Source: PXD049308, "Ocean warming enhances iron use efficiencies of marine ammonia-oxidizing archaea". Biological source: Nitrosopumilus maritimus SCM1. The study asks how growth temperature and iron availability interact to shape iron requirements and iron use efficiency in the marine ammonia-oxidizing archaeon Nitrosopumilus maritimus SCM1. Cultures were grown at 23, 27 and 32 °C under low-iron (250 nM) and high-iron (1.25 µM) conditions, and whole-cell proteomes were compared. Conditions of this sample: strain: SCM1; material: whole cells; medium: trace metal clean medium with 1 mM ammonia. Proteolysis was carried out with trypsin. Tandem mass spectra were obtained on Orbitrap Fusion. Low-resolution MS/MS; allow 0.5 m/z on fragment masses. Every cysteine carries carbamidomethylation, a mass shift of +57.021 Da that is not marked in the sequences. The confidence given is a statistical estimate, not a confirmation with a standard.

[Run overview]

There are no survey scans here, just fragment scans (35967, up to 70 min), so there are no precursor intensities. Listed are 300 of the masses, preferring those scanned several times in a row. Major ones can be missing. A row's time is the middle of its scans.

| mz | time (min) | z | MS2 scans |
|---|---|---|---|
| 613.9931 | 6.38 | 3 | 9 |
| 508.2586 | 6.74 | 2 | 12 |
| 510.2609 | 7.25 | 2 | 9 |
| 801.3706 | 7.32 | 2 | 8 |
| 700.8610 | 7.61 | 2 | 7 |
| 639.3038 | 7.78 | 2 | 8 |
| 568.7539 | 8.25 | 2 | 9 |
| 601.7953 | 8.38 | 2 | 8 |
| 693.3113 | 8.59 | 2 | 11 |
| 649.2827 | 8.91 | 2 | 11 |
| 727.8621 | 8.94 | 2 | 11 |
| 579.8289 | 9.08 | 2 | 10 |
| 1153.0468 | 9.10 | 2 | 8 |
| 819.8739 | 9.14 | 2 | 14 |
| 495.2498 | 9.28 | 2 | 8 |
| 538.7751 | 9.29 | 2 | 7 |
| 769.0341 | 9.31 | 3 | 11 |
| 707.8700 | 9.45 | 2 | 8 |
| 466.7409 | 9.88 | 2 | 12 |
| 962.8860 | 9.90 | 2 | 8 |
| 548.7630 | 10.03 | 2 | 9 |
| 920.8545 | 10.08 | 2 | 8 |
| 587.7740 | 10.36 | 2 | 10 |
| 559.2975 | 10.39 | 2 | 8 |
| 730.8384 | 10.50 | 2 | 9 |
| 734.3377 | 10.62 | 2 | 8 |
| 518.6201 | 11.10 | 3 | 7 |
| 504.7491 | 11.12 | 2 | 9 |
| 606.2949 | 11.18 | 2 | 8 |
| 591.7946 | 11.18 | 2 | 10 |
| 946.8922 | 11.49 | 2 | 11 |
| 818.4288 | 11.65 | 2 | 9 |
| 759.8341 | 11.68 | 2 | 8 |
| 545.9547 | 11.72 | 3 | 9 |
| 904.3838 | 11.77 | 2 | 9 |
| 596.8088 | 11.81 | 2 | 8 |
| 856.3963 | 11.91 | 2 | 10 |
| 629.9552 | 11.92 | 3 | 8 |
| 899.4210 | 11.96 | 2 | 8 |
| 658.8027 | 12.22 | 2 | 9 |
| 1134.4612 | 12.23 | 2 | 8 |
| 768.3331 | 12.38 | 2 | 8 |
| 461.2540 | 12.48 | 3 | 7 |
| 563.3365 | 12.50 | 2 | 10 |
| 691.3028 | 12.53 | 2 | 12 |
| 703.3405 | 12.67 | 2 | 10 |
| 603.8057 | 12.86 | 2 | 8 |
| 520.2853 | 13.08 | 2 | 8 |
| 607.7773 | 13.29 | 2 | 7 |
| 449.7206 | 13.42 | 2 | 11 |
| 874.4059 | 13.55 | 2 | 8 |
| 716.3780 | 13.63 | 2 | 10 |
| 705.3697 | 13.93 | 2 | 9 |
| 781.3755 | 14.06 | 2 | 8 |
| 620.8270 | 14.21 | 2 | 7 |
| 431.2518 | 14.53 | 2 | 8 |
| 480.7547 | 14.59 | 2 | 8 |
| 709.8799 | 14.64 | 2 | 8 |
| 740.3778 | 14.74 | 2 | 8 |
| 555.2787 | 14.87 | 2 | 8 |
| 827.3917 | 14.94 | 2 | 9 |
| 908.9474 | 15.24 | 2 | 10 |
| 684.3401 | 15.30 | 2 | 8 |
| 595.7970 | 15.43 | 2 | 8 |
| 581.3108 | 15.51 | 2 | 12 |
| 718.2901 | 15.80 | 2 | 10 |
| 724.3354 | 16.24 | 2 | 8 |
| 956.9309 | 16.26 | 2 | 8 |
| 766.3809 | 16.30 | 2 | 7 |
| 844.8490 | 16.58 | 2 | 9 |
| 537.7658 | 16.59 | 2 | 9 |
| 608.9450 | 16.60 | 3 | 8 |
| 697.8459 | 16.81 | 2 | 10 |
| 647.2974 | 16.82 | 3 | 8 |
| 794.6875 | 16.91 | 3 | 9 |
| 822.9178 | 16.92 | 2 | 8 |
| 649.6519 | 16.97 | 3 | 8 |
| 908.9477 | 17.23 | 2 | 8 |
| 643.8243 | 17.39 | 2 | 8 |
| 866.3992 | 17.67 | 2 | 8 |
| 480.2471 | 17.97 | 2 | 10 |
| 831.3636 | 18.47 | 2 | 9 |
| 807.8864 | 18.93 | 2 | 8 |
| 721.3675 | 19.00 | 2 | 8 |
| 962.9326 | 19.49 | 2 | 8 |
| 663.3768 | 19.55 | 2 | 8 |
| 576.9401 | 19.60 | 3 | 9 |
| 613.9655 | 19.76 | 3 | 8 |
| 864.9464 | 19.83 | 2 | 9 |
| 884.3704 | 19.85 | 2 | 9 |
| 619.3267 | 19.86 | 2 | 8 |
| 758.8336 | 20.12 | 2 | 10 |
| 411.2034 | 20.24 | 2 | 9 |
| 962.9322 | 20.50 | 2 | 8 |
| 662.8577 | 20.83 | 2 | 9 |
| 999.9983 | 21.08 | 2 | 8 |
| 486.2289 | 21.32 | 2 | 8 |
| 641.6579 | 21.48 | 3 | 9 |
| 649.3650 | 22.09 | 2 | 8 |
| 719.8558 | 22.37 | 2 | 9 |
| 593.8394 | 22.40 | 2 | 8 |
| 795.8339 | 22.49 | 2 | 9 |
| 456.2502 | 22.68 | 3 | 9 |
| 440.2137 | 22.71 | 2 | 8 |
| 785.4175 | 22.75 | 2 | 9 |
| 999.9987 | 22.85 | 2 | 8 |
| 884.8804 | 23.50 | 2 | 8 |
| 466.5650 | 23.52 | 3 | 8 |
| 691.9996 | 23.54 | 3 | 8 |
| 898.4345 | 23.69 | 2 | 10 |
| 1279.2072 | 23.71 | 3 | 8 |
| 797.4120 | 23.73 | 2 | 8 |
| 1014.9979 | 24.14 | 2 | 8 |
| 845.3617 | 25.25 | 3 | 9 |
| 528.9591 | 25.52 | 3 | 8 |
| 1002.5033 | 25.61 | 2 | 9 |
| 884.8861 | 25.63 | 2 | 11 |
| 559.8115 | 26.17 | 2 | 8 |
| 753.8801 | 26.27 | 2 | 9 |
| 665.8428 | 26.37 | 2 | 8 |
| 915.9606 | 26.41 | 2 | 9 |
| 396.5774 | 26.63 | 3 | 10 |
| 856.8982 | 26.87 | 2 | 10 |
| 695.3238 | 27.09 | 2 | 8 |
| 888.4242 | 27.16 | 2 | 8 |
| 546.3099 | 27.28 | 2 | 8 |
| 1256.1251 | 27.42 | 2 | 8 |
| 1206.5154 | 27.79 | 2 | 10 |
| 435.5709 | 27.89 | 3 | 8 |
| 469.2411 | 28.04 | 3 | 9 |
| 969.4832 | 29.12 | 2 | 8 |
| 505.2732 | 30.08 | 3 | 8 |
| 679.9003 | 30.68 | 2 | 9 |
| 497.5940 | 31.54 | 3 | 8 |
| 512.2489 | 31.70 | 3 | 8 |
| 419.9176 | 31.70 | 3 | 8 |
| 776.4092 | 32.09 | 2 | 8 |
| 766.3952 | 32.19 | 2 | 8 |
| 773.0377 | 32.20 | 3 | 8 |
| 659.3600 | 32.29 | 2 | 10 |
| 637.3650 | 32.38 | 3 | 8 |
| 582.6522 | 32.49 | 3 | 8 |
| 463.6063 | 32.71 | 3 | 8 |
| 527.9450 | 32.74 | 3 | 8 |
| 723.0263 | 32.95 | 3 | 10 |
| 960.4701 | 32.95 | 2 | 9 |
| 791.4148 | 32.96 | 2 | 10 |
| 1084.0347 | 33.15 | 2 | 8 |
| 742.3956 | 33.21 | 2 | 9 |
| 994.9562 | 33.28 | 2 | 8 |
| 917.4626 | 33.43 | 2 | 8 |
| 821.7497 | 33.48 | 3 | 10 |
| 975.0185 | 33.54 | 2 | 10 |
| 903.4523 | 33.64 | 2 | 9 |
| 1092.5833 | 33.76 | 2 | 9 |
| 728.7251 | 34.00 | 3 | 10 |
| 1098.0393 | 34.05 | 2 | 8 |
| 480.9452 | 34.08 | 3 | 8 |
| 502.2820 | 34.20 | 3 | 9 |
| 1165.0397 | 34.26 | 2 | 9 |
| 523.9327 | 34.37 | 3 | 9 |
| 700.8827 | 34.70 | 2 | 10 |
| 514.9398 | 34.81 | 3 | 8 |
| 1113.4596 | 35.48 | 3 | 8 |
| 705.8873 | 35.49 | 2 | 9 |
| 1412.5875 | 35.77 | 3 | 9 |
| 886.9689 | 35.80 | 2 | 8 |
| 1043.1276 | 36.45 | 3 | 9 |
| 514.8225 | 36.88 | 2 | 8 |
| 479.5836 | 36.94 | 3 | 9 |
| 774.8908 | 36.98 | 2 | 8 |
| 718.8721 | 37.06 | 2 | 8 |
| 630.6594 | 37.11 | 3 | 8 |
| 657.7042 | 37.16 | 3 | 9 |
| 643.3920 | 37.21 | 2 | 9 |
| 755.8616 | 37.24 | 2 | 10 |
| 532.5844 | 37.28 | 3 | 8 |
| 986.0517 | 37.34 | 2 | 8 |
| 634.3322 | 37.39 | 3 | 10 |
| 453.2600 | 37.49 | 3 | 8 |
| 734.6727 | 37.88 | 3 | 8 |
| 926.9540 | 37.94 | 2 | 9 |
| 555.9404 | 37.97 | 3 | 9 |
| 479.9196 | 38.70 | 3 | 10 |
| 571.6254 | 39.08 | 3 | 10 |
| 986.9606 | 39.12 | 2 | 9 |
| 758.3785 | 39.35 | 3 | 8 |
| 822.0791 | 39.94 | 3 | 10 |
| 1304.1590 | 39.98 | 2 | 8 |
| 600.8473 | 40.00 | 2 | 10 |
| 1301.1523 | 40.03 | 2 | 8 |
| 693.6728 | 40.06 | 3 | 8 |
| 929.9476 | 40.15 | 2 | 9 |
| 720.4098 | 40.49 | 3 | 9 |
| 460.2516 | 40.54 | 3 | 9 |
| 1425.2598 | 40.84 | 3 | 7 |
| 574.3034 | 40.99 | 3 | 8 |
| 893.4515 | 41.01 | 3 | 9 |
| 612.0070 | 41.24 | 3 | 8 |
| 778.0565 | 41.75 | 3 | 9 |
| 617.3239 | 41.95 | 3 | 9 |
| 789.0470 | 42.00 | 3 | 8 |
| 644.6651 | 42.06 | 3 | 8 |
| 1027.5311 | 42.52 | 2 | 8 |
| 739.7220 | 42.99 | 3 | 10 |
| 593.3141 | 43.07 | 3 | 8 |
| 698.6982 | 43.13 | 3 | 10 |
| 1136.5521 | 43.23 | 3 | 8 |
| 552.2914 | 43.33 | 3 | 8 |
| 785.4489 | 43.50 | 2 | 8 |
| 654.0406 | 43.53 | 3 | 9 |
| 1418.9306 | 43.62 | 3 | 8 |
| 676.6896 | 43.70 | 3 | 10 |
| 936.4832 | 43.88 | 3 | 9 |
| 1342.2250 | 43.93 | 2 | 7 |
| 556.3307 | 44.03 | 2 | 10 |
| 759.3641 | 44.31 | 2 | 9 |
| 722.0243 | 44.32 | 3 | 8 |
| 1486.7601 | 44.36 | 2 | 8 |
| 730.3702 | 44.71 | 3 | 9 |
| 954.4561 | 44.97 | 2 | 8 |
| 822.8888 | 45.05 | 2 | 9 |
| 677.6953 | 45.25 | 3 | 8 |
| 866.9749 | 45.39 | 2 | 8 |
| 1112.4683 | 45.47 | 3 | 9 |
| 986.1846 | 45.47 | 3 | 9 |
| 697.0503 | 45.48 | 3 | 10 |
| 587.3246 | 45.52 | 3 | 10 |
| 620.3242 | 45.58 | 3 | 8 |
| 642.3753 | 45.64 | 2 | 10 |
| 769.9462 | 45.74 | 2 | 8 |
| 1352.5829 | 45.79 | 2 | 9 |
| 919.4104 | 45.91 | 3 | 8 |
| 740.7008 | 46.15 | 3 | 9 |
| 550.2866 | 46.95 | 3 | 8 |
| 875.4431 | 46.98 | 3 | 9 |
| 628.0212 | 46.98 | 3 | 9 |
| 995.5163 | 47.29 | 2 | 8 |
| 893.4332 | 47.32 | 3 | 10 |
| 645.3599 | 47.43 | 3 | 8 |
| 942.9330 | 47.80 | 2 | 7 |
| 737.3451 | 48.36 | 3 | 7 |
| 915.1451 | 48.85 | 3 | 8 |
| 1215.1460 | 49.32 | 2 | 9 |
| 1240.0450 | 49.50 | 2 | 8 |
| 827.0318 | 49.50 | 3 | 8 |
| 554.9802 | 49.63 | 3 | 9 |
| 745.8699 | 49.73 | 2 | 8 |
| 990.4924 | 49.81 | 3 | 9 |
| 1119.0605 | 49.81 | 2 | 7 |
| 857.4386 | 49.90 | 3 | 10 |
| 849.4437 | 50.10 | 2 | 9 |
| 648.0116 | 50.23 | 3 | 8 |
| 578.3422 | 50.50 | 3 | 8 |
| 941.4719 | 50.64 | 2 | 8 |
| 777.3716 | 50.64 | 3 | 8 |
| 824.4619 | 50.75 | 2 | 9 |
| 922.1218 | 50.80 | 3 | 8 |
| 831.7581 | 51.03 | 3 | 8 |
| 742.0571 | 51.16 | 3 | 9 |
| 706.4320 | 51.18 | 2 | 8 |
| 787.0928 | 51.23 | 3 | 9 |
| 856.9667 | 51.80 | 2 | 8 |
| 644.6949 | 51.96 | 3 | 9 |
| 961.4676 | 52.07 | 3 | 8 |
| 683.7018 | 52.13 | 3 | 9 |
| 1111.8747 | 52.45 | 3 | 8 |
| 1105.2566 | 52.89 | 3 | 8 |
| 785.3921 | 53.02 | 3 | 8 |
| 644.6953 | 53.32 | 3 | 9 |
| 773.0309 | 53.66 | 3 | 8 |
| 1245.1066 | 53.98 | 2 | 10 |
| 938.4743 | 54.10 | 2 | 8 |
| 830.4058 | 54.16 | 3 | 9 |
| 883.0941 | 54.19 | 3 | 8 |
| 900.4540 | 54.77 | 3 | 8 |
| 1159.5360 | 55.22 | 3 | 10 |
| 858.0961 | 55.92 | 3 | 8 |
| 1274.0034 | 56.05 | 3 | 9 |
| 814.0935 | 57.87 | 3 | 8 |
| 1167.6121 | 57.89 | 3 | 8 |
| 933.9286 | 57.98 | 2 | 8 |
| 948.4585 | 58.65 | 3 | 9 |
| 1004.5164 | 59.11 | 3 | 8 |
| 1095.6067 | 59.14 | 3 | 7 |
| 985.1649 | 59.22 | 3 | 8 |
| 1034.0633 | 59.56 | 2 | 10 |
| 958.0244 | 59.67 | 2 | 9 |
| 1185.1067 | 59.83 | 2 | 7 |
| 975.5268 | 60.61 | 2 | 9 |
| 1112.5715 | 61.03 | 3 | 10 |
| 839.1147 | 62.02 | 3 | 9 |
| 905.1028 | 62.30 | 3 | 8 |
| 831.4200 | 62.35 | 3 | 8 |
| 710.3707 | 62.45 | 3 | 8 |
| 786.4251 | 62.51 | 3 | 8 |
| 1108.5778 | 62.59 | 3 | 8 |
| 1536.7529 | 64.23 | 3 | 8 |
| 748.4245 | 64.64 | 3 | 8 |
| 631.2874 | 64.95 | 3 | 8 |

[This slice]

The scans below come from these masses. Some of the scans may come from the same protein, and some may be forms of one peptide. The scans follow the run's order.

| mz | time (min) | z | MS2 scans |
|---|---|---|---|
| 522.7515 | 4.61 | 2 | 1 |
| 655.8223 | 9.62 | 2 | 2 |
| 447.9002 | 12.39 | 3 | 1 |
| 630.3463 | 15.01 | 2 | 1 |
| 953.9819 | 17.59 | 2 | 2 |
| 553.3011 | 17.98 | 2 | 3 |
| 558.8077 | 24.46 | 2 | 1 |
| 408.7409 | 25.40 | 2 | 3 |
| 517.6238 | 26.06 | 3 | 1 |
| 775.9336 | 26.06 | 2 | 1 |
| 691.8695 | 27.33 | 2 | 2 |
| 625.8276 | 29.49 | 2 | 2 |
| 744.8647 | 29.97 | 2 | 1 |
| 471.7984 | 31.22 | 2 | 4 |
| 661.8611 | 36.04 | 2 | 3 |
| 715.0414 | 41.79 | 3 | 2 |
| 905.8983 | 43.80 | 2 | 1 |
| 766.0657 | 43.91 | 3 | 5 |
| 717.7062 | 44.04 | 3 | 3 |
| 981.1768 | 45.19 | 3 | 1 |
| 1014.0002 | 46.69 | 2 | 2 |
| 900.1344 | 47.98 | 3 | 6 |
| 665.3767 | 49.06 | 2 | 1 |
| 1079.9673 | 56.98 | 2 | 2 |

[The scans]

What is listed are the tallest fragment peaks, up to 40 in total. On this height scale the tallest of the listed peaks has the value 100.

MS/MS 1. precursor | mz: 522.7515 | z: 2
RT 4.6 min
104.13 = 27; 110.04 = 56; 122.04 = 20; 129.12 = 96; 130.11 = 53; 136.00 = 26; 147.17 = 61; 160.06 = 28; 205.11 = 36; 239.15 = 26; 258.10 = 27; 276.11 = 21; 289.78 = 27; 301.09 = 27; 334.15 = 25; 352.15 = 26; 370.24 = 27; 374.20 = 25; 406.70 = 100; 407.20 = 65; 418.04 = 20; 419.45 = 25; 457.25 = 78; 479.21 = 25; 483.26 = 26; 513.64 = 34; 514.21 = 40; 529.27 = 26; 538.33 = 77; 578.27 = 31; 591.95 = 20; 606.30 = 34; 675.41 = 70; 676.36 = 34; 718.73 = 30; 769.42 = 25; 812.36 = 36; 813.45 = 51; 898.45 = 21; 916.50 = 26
Annotated peaks: 147.17 (y1), 276.11 (y2), 538.33 (y4), 675.41 (y5), 812.36 (y6), 406.70 (y6++), 457.25 (y7++), 370.24 (b3), 606.30 (b5), 769.42 (b6), 898.45 (b7), 129.12 (y1-H2O), 258.10 (y2-H2O), 352.15 (b3-H2O), 205.11 (a2), 513.64 (p-H2O++), 110.04 (Imm-H), 136.00 (Imm-Y), 676.36 (y5 isotope)
Peptide: MTHHVYEK, confident

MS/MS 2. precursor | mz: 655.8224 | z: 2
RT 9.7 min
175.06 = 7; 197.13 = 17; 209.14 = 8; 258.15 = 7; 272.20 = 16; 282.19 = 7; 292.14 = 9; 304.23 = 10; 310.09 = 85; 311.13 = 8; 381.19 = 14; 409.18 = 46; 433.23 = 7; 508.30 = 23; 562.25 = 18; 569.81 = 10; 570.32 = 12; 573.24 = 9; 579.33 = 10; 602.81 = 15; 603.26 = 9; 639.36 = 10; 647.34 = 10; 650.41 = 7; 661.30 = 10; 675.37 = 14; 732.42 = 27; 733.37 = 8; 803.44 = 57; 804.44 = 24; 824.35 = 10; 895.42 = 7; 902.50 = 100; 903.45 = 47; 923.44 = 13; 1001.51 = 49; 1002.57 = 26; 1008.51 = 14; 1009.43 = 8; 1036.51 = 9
Annotated peaks: 175.06 (y1), 304.23 (y2), 433.23 (y3), 562.25 (y4), 661.30 (y5), 732.42 (y6), 803.44 (y7), 902.50 (y8), 1001.51 (y9), 569.81 (y10++), 310.09 (b3), 409.18 (b4), 508.30 (b5), 579.33 (b6), 650.41 (b7), 292.14 (b3-H2O), 282.19 (a3), 381.19 (a4), 733.37 (y6 isotope), 804.44 (y7 isotope), 903.45 (y8 isotope), 1002.57 (y9 isotope)
Peptide: DGHVVAAVEEER, confident

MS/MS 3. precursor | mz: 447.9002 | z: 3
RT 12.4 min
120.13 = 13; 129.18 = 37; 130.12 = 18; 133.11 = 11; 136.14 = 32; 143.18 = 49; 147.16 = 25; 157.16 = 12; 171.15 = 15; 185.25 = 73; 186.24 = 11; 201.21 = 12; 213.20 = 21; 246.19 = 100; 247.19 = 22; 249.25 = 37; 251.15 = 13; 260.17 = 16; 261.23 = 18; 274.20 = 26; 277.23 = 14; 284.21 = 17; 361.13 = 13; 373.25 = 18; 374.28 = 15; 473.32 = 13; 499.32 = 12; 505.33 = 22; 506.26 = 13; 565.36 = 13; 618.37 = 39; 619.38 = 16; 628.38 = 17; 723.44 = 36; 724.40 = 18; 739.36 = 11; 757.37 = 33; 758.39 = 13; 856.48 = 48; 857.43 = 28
Annotated peaks: 147.16 (y1), 284.21 (y2), 499.32 (y4), 628.38 (y5), 757.37 (y6), 856.48 (y7), 565.36 (y9++), 213.20 (b2), 373.25 (b3), 129.18 (y1-H2O), 739.36 (y6-H2O), 185.25 (a2), 758.39 (y6 isotope), 857.43 (y7 isotope)
Peptide: LVCIVEESQHK, confident

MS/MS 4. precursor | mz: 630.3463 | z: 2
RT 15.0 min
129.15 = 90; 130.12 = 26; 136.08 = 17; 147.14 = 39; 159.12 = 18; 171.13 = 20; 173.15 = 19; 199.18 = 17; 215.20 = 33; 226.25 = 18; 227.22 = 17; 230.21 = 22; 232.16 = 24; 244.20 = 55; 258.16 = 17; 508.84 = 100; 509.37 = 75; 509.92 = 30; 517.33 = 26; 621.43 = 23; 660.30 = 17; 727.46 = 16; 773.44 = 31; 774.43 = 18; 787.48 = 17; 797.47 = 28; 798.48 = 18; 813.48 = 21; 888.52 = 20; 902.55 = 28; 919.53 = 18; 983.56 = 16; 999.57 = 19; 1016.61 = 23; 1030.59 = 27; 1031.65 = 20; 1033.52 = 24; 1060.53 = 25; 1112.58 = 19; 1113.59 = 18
Annotated peaks: 147.14 (y1), 902.55 (y8), 1016.61 (y9), 508.84 (y9++), 244.20 (b2), 129.15 (y1-H2O), 258.16 (y2-H2O), 813.48 (y7-H2O), 999.57 (y9-NH3), 226.25 (b2-H2O), 621.43 (p-H2O++)
Peptide: DKNAIIELSEK, fairly confident

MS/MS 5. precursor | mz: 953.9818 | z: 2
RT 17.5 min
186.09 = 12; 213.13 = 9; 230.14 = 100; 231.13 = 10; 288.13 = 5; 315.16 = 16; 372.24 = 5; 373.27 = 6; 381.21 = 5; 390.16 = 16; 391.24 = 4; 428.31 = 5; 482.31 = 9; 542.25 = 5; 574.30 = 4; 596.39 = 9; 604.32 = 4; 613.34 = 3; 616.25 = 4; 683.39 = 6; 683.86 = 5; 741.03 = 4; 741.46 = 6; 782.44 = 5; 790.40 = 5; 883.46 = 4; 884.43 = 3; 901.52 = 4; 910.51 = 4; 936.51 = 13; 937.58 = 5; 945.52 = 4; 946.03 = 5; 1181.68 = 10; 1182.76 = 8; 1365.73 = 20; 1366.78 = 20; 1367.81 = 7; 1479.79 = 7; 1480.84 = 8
Annotated peaks: 390.16 (y3), 604.32 (y5), 741.46 (y6), 1181.68 (y10), 1365.73 (y12), 683.39 (y12++), 1479.79 (y13), 186.09 (b2), 315.16 (b3), 428.31 (b4), 542.25 (b5), 372.24 (y3-H2O), 373.27 (y3-NH3), 391.24 (y3 isotope), 1182.76 (y10 isotope), 1366.78 (y12 isotope), 1480.84 (y13 isotope)
Peptide: NAEINPSPETLHTIQDK, confident

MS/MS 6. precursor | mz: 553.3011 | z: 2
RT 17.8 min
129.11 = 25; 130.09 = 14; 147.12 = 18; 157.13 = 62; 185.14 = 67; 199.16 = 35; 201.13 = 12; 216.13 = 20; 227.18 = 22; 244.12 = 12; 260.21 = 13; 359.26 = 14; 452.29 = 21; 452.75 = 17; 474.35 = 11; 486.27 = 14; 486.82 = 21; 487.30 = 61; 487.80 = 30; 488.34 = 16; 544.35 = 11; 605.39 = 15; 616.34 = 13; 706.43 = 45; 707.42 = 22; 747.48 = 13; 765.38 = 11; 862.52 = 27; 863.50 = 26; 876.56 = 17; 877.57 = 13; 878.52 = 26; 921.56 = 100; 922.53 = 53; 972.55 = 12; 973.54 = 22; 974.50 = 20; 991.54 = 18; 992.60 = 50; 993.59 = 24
Annotated peaks: 147.12 (y1), 260.21 (y2), 359.26 (y3), 474.35 (y4), 605.39 (y5), 706.43 (y6), 921.56 (y8), 992.60 (y9), 185.14 (b2), 747.48 (b7), 129.11 (y1-H2O), 157.13 (a2), 244.12 (a3), 544.35 (p-H2O++), 707.42 (y6 isotope), 922.53 (y8 isotope), 993.59 (y9 isotope)
Peptide: IASQTMDVLK, confident

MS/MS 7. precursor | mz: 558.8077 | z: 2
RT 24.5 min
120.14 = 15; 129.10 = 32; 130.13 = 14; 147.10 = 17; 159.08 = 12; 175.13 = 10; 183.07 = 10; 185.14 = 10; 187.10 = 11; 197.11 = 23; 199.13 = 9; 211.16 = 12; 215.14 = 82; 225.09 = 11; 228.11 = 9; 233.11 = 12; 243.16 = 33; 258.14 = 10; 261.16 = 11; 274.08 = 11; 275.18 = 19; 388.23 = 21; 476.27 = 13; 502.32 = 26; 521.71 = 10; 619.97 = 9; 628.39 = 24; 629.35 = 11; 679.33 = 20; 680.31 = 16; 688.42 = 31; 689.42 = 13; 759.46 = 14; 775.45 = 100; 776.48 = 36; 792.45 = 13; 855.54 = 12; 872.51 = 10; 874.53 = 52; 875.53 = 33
Annotated peaks: 147.10 (y1), 275.18 (y2), 388.23 (y3), 502.32 (y4), 688.42 (y5), 775.45 (y6), 874.53 (y7), 243.16 (b2), 129.10 (y1-H2O), 258.14 (y2-NH3), 225.09 (b2-H2O), 215.14 (a2), 159.08 (Imm-W), 689.42 (y5 isotope), 776.48 (y6 isotope), 875.53 (y7 isotope)
Peptide: EIVSWNIQK, confident

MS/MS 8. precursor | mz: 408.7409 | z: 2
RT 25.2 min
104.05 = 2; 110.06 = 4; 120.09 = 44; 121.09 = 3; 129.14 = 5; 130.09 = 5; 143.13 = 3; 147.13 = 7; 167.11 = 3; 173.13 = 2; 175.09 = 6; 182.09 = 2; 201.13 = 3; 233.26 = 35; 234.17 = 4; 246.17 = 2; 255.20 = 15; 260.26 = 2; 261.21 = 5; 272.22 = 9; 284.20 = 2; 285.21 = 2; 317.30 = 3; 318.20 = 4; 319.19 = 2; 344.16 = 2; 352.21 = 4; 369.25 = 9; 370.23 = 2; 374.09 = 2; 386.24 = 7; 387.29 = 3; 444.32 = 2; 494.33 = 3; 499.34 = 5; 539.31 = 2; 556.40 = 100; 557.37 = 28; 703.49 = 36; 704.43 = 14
Annotated peaks: 175.09 (y1), 272.22 (y2), 386.24 (y3), 499.34 (y4), 556.40 (y5), 703.49 (y6), 352.21 (y6++), 261.21 (b2), 318.20 (b3), 255.20 (y2-NH3), 369.25 (y3-NH3), 539.31 (y5-NH3), 233.26 (a2), 120.09 (Imm-F), 370.23 (y3-NH3 isotope), 557.37 (y5 isotope), 704.43 (y6 isotope)
Peptide: LFGINPR, confident

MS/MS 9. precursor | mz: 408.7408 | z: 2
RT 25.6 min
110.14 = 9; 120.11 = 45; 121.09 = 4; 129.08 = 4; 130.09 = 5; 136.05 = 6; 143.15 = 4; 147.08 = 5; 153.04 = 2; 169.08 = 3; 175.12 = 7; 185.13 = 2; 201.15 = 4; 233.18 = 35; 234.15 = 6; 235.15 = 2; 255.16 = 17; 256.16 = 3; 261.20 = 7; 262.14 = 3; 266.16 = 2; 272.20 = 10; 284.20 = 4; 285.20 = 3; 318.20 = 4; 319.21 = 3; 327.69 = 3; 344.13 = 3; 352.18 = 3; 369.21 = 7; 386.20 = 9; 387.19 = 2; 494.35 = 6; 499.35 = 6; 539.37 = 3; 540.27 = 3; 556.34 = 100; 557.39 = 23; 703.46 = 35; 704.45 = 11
The same precursor as scan 8 and at about the same time. Shared peaks include that scan's b3, y1, y2, y3, y4, y5, y6 and y6++.
Annotated peaks: 175.12 (y1), 272.20 (y2), 386.20 (y3), 499.35 (y4), 556.34 (y5), 703.46 (y6), 352.18 (y6++), 261.20 (b2), 318.20 (b3), 255.16 (y2-NH3), 369.21 (y3-NH3), 539.37 (y5-NH3), 233.18 (a2), 120.11 (Imm-F), 387.19 (y3 isotope), 557.39 (y5 isotope), 704.45 (y6 isotope)
Peptide: LFGINPR, confident

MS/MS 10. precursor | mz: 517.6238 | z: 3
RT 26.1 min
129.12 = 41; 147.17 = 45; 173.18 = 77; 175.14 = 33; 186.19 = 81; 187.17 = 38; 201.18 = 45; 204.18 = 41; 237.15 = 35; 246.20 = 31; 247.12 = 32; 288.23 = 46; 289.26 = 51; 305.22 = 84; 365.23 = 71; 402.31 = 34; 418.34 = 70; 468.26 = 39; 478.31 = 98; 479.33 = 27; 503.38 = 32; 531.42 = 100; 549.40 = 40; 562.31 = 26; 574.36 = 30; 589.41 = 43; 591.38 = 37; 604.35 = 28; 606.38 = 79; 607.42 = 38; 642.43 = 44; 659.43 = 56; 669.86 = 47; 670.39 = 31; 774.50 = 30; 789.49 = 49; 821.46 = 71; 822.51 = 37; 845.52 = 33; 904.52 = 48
Annotated peaks: 147.17 (y1), 204.18 (y2), 305.22 (y3), 418.34 (y4), 531.42 (y5), 659.43 (y6), 845.52 (y8), 237.15 (b2), 365.23 (b3), 478.31 (b4), 591.38 (b5), 821.46 (b7), 129.12 (y1-H2O), 186.19 (y2-H2O), 479.33 (b4 isotope), 822.51 (b7 isotope)
Peptide: VHQILDDAQIITGK, confident

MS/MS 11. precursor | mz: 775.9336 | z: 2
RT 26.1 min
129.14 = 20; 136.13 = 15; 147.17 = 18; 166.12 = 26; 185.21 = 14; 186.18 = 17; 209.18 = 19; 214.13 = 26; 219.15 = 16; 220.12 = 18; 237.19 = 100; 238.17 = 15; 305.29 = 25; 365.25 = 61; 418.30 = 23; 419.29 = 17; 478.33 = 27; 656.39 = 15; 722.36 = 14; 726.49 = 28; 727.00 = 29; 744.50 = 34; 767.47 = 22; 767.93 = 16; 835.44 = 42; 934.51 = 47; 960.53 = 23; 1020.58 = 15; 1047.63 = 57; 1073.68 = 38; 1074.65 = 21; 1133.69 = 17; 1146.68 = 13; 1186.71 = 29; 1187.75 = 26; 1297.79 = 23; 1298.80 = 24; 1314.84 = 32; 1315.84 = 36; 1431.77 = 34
The same neutral mass as scan 10, in a different charge state and at about the same time. Shared peaks include that scan's b2, b3, b4, y1, y3 and y4.
Annotated peaks: 147.17 (y1), 305.29 (y3), 418.30 (y4), 960.53 (y9), 1073.68 (y10), 1186.71 (y11), 1314.84 (y12), 726.49 (y13++), 237.19 (b2), 365.25 (b3), 478.33 (b4), 1020.58 (b9), 1133.69 (b10), 129.14 (y1-H2O), 186.18 (y2-H2O), 1297.79 (y12-NH3), 219.15 (b2-H2O), 220.12 (b2-NH3), 209.18 (a2), 1074.65 (y10 isotope), 1187.75 (y11 isotope)
Peptide: VHQILDDAQIITGK, confident

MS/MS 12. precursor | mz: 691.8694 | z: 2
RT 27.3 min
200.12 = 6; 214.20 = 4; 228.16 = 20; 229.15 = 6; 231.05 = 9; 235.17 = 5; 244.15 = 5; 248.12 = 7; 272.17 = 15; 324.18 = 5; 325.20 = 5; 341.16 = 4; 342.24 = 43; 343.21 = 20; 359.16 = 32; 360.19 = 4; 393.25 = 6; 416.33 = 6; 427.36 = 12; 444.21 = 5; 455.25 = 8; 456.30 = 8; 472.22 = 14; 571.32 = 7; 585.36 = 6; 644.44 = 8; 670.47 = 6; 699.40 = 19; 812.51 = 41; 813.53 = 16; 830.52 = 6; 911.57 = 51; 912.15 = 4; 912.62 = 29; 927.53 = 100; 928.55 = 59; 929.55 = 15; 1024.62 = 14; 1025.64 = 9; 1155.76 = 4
Annotated peaks: 272.17 (y2), 343.21 (y3), 456.30 (y4), 585.36 (y5), 699.40 (y6), 812.51 (y7), 911.57 (y8), 1024.62 (y9), 231.05 (b2), 359.16 (b3), 472.22 (b4), 571.32 (b5), 927.53 (b8), 341.16 (b3-H2O), 342.24 (b3-NH3), 455.25 (b4-NH3), 444.21 (a4), 360.19 (b3 isotope), 813.53 (y7 isotope), 928.55 (b8 isotope), 1025.64 (y9 isotope)
Peptide: DDQIVINEIAPR, confident

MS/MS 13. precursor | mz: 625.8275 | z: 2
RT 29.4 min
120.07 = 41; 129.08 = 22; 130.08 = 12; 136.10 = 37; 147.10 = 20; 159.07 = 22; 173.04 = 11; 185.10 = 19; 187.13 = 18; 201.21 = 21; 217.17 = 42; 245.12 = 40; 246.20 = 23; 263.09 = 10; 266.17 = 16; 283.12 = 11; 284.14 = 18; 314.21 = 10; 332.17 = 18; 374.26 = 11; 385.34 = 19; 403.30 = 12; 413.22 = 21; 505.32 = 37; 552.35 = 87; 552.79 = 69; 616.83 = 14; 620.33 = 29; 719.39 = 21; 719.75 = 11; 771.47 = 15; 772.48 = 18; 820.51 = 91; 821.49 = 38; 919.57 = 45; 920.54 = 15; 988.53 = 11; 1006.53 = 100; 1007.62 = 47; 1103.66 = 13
Annotated peaks: 147.10 (y1), 246.20 (y2), 374.26 (y4), 505.32 (y5), 620.33 (y6), 719.39 (y7), 820.51 (y8), 919.57 (y9), 1006.53 (y10), 1103.66 (y11), 552.35 (y11++), 245.12 (b2), 332.17 (b3), 129.08 (y1-H2O), 988.53 (y10-H2O), 314.21 (b3-H2O), 413.22 (b4-H2O), 217.17 (a2), 403.30 (a4), 616.83 (p-H2O++), 821.49 (y8 isotope), 920.54 (y9 isotope), 1007.62 (y10 isotope)
Peptide: FPSVTVDMGAVK, confident

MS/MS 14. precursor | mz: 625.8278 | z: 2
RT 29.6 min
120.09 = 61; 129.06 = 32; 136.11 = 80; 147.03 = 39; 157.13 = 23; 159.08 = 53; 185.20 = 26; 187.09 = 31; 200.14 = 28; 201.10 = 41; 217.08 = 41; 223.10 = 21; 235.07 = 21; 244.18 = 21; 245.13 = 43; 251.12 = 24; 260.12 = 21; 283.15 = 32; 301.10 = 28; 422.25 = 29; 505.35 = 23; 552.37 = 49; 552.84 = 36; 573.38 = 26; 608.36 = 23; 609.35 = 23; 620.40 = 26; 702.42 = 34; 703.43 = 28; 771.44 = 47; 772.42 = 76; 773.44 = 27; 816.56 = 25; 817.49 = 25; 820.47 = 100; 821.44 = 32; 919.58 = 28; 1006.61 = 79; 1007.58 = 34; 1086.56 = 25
Same precursor as scan 13 and at about the same time. The peaks in common include scan 13's b2, y1, y5, y6, y8, y9, y10 and y11++.
Annotated peaks: 147.03 (y1), 505.35 (y5), 620.40 (y6), 820.47 (y8), 919.58 (y9), 1006.61 (y10), 552.37 (y11++), 245.13 (b2), 129.06 (y1-H2O), 217.08 (a2), 1086.56 (b11-H2O or y11-NH3), 821.44 (y8 isotope), 1007.58 (y10 isotope)
Peptide: FPSVTVDMGAVK, confident

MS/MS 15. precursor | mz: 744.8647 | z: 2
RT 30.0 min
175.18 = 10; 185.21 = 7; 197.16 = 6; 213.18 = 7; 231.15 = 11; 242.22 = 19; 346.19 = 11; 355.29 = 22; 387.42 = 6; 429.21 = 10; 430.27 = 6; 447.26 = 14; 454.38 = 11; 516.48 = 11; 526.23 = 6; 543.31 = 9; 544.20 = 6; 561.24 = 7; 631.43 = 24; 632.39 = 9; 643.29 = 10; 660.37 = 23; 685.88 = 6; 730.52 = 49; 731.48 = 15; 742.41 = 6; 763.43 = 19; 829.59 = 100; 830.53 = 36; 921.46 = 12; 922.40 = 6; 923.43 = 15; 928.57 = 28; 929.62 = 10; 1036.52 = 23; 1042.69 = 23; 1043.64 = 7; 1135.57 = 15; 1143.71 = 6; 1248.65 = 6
Annotated peaks: 175.18 (y1), 387.42 (y3), 516.48 (y4), 631.43 (y5), 730.52 (y6), 829.59 (y7), 928.57 (y8), 1042.69 (y9), 1143.71 (y10), 231.15 (b2), 346.19 (b3), 447.26 (b4), 561.24 (b5), 660.37 (b6), 213.18 (b2-H2O), 429.21 (b4-H2O), 543.31 (b5-H2O), 643.29 (b6-NH3), 742.41 (b7-NH3), 632.39 (y5 isotope), 731.48 (y6 isotope), 830.53 (y7 isotope), 929.62 (y8 isotope), 1043.64 (y9 isotope)
Peptide: DDDTNVVVDEVIR, confident

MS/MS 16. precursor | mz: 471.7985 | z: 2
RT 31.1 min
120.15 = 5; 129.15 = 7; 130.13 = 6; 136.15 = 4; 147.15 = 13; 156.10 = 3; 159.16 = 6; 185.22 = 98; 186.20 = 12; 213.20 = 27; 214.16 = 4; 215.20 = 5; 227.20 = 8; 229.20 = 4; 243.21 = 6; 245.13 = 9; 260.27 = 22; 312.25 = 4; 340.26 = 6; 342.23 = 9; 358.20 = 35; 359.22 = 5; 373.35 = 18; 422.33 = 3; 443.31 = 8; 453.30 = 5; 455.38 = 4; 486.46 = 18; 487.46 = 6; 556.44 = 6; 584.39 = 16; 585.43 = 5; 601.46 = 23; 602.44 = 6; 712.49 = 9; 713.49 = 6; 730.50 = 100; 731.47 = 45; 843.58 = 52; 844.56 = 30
Annotated peaks: 147.15 (y1), 260.27 (y2), 373.35 (y3), 486.46 (y4), 601.46 (y5), 730.50 (y6), 843.58 (y7), 422.33 (y7++), 213.20 (b2), 342.23 (b3), 129.15 (y1-H2O), 243.21 (y2-NH3), 584.39 (y5-NH3), 712.49 (y6-H2O), 185.22 (a2), 487.46 (y4 isotope), 585.43 (y5-NH3 isotope), 602.44 (y5 isotope), 731.47 (y6 isotope), 844.56 (y7 isotope)
Peptide: VLEDILLK, confident

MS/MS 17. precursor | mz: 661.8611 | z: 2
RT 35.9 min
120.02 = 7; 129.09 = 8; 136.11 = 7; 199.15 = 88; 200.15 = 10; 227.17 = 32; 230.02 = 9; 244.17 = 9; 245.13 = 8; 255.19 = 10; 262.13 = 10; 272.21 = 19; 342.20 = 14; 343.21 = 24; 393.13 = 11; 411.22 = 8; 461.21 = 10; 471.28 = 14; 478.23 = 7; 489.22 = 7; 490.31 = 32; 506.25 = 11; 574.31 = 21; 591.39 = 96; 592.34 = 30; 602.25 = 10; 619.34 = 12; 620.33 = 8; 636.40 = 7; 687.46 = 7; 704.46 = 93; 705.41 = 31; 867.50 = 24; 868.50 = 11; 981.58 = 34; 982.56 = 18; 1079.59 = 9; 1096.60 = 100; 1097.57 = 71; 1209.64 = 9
Annotated peaks: 272.21 (y2), 343.21 (y3), 490.31 (y4), 591.39 (y5), 704.46 (y6), 867.50 (y7), 981.58 (y8), 1096.60 (y9), 1209.64 (y10), 227.17 (b2), 342.20 (b3), 619.34 (b5), 255.19 (y2-NH3), 574.31 (y5-NH3), 687.46 (y6-NH3), 1079.59 (y9-NH3), 602.25 (b5-NH3), 199.15 (a2), 120.02 (Imm-F), 136.11 (Imm-Y), 592.34 (y5 isotope), 705.41 (y6 isotope), 868.50 (y7 isotope), 982.56 (y8 isotope), 1097.57 (y9 isotope)
Peptide: LLDNYITFAPR, confident

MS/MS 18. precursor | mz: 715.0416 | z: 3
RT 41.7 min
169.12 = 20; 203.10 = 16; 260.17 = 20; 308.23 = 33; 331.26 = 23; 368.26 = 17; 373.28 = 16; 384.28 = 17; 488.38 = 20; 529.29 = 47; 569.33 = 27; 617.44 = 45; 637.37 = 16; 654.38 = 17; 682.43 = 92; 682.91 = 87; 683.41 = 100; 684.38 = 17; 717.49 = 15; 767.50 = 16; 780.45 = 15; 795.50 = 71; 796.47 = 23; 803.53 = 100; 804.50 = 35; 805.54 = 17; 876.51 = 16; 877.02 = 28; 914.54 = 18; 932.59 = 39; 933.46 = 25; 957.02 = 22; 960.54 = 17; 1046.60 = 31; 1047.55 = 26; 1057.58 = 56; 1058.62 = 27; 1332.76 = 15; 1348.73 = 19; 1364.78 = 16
Annotated peaks: 260.17 (y2), 373.28 (y3), 488.38 (y4), 617.44 (y5), 803.53 (y7), 932.59 (y8), 1046.60 (y9), 1348.73 (y12), 308.23 (b3), 569.33 (b5), 682.43 (b6), 795.50 (b7), 914.54 (y8-H2O), 877.02 (b16-H2O++), 654.38 (a6), 767.50 (a7), 796.47 (b7 isotope), 804.50 (y7 isotope), 933.46 (y8 isotope), 1047.55 (y9 isotope)
Peptide: LGHFNLISTNNESVEDLLK, confident

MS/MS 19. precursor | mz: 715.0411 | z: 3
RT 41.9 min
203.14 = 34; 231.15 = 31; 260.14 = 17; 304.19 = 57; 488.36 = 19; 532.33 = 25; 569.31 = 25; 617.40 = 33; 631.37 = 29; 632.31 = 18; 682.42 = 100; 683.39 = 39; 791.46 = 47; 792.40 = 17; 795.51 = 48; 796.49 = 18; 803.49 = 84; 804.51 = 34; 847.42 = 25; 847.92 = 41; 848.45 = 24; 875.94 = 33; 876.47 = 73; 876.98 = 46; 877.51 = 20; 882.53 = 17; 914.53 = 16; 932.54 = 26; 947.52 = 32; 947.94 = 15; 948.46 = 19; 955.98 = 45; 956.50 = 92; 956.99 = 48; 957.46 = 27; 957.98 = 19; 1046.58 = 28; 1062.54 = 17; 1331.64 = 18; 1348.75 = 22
The same precursor as scan 18 and at about the same time. Recurring here: scan 18's b7, y2, y4, y5, y7, y8, y9 and y12.
Annotated peaks: 260.14 (y2), 488.36 (y4), 617.40 (y5), 803.49 (y7), 932.54 (y8), 1046.58 (y9), 631.37 (y11++), 1348.75 (y12), 569.31 (b5), 682.42 (b6), 795.51 (b7), 882.53 (b8), 914.53 (y8-H2O), 1331.64 (y12-NH3), 876.98 (b16-H2O++), 683.39 (b6 isotope), 796.49 (b7 isotope), 804.51 (y7 isotope)
Peptide: LGHFNLISTNNESVEDLLK, confident

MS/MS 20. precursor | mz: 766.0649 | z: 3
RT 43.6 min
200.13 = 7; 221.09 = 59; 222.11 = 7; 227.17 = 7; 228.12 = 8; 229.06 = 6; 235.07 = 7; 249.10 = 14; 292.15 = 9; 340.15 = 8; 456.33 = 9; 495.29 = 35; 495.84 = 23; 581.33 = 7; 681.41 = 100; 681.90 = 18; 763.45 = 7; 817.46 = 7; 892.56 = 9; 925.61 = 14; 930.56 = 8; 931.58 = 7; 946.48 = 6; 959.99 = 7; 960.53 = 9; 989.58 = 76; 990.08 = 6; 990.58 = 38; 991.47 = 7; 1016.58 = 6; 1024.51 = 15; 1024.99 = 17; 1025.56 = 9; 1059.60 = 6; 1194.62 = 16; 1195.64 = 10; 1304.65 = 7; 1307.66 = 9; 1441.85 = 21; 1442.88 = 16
Annotated peaks: 763.45 (y6), 892.56 (y7), 989.58 (y8), 495.29 (y8++), 1441.85 (y12), 959.99 (y16++), 1024.99 (y17++), 249.10 (b2), 1194.62 (b10), 1307.66 (b11), 221.09 (a2), 1195.64 (b10 isotope), 1442.88 (y12 isotope)
Peptide: TFEGEYKPLEIPEENLFLK, fairly confident

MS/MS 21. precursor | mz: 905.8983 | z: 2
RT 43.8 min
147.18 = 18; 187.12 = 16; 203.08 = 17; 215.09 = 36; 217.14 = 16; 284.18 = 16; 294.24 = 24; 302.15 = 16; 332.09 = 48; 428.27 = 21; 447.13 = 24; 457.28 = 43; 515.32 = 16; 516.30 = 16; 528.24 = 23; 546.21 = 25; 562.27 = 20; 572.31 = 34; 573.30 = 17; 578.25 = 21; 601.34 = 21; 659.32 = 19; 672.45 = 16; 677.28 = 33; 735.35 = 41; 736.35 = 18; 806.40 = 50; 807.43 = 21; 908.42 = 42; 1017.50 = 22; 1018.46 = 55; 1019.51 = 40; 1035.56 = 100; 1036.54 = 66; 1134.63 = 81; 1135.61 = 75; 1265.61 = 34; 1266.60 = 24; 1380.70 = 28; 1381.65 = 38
Annotated peaks: 147.18 (y1), 294.24 (y2), 457.28 (y3), 572.31 (y4), 735.35 (y5), 806.40 (y6), 1035.56 (y8), 1134.63 (y9), 1265.61 (y10), 1380.70 (y11), 215.09 (b2), 302.15 (b3), 546.21 (b5), 677.28 (b6), 1017.50 (y8-H2O), 1018.46 (y8-NH3), 284.18 (b3-H2O), 528.24 (b5-H2O), 659.32 (b6-H2O), 187.12 (a2), 736.35 (y5 isotope), 807.43 (y6 isotope), 1019.51 (y8-NH3 isotope), 1036.54 (y8 isotope), 1266.60 (y10 isotope)
Peptide: VDSEDMVQTAYDYFK, confident

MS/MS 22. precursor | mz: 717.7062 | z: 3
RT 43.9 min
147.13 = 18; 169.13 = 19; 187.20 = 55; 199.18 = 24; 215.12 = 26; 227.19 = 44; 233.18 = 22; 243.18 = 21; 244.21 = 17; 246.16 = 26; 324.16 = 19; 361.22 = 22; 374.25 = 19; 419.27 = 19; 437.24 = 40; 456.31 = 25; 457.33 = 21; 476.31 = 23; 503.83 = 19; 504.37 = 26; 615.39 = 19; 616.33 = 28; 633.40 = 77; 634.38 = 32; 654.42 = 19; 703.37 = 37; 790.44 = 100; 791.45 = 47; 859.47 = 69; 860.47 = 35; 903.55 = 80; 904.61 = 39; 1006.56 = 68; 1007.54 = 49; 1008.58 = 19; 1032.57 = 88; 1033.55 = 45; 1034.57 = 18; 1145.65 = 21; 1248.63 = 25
Annotated peaks: 147.13 (y1), 246.16 (y2), 361.22 (y3), 476.31 (y4), 703.37 (y6), 790.44 (y7), 903.55 (y8), 1032.57 (y9), 1145.65 (y10), 324.16 (b3), 437.24 (b4), 633.40 (b6), 859.47 (b8), 1006.56 (b9), 503.83 (b9++), 1248.63 (b11), 419.27 (b4-H2O), 615.39 (b6-H2O), 634.38 (b6 isotope), 791.45 (y7 isotope), 860.47 (b8 isotope), 904.61 (y8 isotope), 1007.54 (b9 isotope), 1033.55 (y9 isotope)
Peptide: EHGIPVPEFIEISNIDDVK, confident

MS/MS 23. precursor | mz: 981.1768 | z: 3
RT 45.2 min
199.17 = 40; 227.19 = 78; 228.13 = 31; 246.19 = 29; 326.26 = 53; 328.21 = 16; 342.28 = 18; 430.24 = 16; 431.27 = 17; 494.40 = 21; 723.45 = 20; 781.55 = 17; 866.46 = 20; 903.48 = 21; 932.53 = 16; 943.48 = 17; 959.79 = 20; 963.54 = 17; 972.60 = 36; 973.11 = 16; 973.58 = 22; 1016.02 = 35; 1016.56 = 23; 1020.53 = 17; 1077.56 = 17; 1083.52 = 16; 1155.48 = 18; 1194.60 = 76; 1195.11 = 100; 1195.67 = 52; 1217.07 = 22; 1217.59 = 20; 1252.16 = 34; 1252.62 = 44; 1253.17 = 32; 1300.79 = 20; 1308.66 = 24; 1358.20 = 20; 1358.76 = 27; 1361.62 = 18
Annotated peaks: 723.45 (y6), 1194.60 (y22++), 1252.16 (y23++), 1308.66 (y24++), 1358.20 (y25++), 943.48 (y26+++), 227.19 (b2), 326.26 (b3), 1155.48 (b10), 1252.62 (b11), 866.46 (b17-H2O++), 199.17 (a2)
Peptide: IIVLDPTENCPAAQVGAEQIVADFKDK, fairly confident

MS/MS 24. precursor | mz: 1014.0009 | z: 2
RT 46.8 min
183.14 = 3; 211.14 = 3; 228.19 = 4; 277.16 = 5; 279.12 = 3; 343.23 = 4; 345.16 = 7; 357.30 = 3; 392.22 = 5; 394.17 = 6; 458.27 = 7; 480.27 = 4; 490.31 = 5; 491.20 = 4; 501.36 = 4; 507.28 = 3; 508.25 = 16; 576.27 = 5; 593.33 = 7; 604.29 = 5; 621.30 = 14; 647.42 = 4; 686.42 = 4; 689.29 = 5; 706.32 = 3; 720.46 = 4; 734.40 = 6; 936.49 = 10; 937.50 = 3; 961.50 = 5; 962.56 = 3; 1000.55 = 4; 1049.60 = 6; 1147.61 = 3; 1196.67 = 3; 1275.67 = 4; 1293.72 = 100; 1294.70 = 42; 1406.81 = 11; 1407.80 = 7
Annotated peaks: 490.31 (y4), 720.46 (y6), 936.49 (y8), 1049.60 (y9), 1196.67 (y10), 1293.72 (y11), 647.42 (y11++), 1406.81 (y12), 228.19 (b2), 343.23 (b3), 458.27 (b4), 621.30 (b5), 734.40 (b6), 1275.67 (y11-H2O), 211.14 (b2-NH3), 604.29 (b5-NH3), 961.50 (b8-NH3), 593.33 (a5), 706.32 (a6), 937.50 (y8 isotope), 962.56 (b8-NH3 isotope), 1294.70 (y11 isotope), 1407.80 (y12 isotope)
Peptide: INDDYLPFLSETETLEK, confident

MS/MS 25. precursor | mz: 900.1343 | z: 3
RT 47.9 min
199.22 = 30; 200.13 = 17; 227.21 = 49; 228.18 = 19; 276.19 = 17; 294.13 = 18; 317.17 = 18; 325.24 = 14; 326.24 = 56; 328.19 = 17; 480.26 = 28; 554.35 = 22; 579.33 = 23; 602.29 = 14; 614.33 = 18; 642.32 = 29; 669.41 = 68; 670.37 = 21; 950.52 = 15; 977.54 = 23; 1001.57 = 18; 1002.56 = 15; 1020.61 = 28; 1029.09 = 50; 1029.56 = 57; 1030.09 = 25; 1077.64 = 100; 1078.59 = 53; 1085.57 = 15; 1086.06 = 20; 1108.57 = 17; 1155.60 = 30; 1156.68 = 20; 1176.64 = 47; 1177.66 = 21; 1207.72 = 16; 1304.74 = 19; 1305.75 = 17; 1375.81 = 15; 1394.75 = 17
Relative to scan 23, the neutral mass is about 243.13 Da lighter. The peaks in common include that scan's b2, b3 and b10. Shifted by that mass: scan 23's y6 to 480.26 (y4 here).
Annotated peaks: 294.13 (y2), 480.26 (y4), 579.33 (y5), 1020.61 (y9), 1077.64 (y10), 1176.64 (y11), 1304.74 (y12), 1375.81 (y13), 227.21 (b2), 326.24 (b3), 554.35 (b5), 1155.60 (b10), 1394.75 (b13), 276.19 (y2-H2O), 977.54 (b9-H2O), 199.22 (a2), 1078.59 (y10 isotope), 1156.68 (b10 isotope), 1177.66 (y11 isotope), 1305.75 (y12 isotope)
Peptide: IIVLDPTENCPAAQVGAEQIVADFK, confident

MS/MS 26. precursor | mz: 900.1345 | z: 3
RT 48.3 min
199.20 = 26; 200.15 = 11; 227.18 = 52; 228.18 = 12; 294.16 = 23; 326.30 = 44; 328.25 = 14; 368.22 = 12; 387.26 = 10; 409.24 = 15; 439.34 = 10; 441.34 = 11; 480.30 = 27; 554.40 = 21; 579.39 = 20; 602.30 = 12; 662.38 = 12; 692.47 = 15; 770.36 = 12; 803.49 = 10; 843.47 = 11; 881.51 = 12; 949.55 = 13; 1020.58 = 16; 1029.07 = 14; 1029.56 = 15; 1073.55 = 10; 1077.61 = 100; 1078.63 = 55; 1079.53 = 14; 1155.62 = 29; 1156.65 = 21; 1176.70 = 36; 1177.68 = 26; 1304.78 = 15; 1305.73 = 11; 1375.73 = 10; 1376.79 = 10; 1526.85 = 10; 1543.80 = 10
Same precursor as scan 25 and at about the same time. Recurring here: that scan's y2, y4, y5, y9, y10, y11, y12 and y13.
Annotated peaks: 294.16 (y2), 409.24 (y3), 480.30 (y4), 579.39 (y5), 692.47 (y6), 949.55 (y8), 1020.58 (y9), 1077.61 (y10), 1176.70 (y11), 1304.78 (y12), 1375.73 (y13), 1543.80 (y15), 227.18 (b2), 326.30 (b3), 439.34 (b4), 554.40 (b5), 881.51 (b8), 441.34 (b8++), 1155.62 (b10), 662.38 (b12++), 803.49 (y7-NH3), 1526.85 (y15-NH3), 843.47 (y16-H2O++), 199.20 (a2), 1078.63 (y10 isotope), 1156.65 (b10 isotope), 1177.68 (y11 isotope), 1376.79 (y13 isotope)
Peptide: IIVLDPTENCPAAQVGAEQIVADFK, confident

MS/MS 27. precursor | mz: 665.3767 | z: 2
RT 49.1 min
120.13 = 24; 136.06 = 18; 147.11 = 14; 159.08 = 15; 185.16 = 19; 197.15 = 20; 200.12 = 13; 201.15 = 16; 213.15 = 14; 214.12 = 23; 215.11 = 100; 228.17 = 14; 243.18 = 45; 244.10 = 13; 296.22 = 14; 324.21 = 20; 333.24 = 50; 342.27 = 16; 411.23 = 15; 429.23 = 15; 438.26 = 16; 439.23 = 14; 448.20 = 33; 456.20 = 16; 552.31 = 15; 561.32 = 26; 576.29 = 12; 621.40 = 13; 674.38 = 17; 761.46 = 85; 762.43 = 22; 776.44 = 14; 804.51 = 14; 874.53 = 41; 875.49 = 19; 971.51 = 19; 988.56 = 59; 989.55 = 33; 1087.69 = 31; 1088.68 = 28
Annotated peaks: 147.11 (y1), 333.24 (y2), 448.20 (y3), 561.32 (y4), 674.38 (y5), 761.46 (y6), 874.53 (y7), 988.56 (y8), 1087.69 (y9), 243.18 (b2), 342.27 (b3), 456.20 (b4), 971.51 (y8-NH3), 324.21 (b3-H2O), 438.26 (b4-H2O), 552.31 (b5-NH3), 215.11 (a2), 159.08 (Imm-W), 762.43 (y6 isotope), 875.49 (y7 isotope), 989.55 (y8 isotope)
Peptide: ELVNLSILDWK, confident

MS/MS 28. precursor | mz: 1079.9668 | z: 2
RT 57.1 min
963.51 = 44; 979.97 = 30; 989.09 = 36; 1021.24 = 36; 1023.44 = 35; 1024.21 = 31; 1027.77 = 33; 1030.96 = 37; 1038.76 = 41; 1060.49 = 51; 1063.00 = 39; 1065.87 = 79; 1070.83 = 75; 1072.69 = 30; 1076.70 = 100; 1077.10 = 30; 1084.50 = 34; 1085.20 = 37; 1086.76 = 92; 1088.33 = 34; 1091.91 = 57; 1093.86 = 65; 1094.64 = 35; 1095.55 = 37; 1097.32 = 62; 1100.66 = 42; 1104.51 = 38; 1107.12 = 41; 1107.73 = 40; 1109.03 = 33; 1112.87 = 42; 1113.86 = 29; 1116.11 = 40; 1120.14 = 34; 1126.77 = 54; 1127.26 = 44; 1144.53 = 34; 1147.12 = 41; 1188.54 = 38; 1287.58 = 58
Annotated peaks: 1188.54 (y9), 1287.58 (y10), 1070.83 (p-H2O++)
Peptide: GDIEDENVVDDVMNYFER, tentative

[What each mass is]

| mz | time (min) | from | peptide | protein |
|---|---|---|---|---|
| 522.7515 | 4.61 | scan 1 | MTHHVYEK | Carbamoyltransferase (A9A1Q6) |
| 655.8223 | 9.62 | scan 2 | DGHVVAAVEEER | Carbamoyltransferase (A9A1Q6) |
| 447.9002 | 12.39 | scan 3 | LVCIVEESQHK | PUA domain containing protein (A9A4A2) |
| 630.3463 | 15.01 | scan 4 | DKNAIIELSEK | purK |
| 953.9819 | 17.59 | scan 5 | NAEINPSPETLHTIQDK | purK |
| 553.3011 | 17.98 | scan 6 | IASQTMDVLK | purK |
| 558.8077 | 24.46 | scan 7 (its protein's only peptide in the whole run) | EIVSWNIQK | Regulatory protein AsnC/Lrp family (A9A4B7) (rests on one peptide) |
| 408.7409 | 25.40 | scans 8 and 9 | LFGINPR | Carbamoyltransferase (A9A1Q6) |
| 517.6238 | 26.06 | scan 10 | VHQILDDAQIITGK | PUA domain containing protein (A9A4A2) |
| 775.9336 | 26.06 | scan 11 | VHQILDDAQIITGK | PUA domain containing protein (A9A4A2) |
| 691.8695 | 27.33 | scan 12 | DDQIVINEIAPR | purK |
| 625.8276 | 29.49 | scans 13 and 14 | FPSVTVDMGAVK | PUA domain containing protein (A9A4A2) |
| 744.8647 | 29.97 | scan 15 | DDDTNVVVDEVIR | Uncharacterized protein (A9A1X2) |
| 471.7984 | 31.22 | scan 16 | VLEDILLK | Carbamoyltransferase (A9A1Q6) |
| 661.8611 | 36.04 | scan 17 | LLDNYITFAPR | Carbamoyltransferase (A9A1Q6) |
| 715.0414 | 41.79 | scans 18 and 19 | LGHFNLISTNNESVEDLLK | purK |
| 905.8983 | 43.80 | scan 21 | VDSEDMVQTAYDYFK | purK |
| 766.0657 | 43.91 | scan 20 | TFEGEYKPLEIPEENLFLK | purK |
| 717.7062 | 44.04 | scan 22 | EHGIPVPEFIEISNIDDVK | purK |
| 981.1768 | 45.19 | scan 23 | IIVLDPTENCPAAQVGAEQIVADFKDK | purK |
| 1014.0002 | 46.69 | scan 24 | INDDYLPFLSETETLEK | PUA domain containing protein (A9A4A2) |
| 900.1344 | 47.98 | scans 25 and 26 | IIVLDPTENCPAAQVGAEQIVADFK | purK |
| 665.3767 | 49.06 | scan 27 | ELVNLSILDWK | Uncharacterized protein (A9A1X2) |
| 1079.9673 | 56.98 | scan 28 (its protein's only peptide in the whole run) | GDIEDENVVDDVMNYFER (uncertain) | rlmE, if the peptide is right (rests on one peptide) |

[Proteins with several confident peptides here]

- Scans 1, 2, 8, 9, 16 and 17: 5 peptides of Carbamoyltransferase (Nmar_0127, A9A1Q6). These scans cover residues 20-31, 76-86, 251-257 and 277-292 of its 567 residues.
- Scans 3, 10, 11, 13, 14 and 24: 4 peptides of PUA domain containing protein (Nmar_0695, A9A4A2). These scans cover residues 34-47, 54-82 and 106-116 of its 158 residues.
- Scans 4, 5, 6, 12, 18, 19, 20, 21, 22, 23, 25 and 26: 10 peptides of N5-carboxyaminoimidazole ribonucleotide synthase (purK, A9A5N1). These scans cover residues 31-66, 88-104, 113-131, 158-172, 235-244, 258-269, 317-335 and 348-366 of its 380 residues.
- Scans 15 and 27: 2 peptides of Uncharacterized protein (Nmar_0197, A9A1X2). These scans cover residues 49-59 and 101-113 of its 121 residues.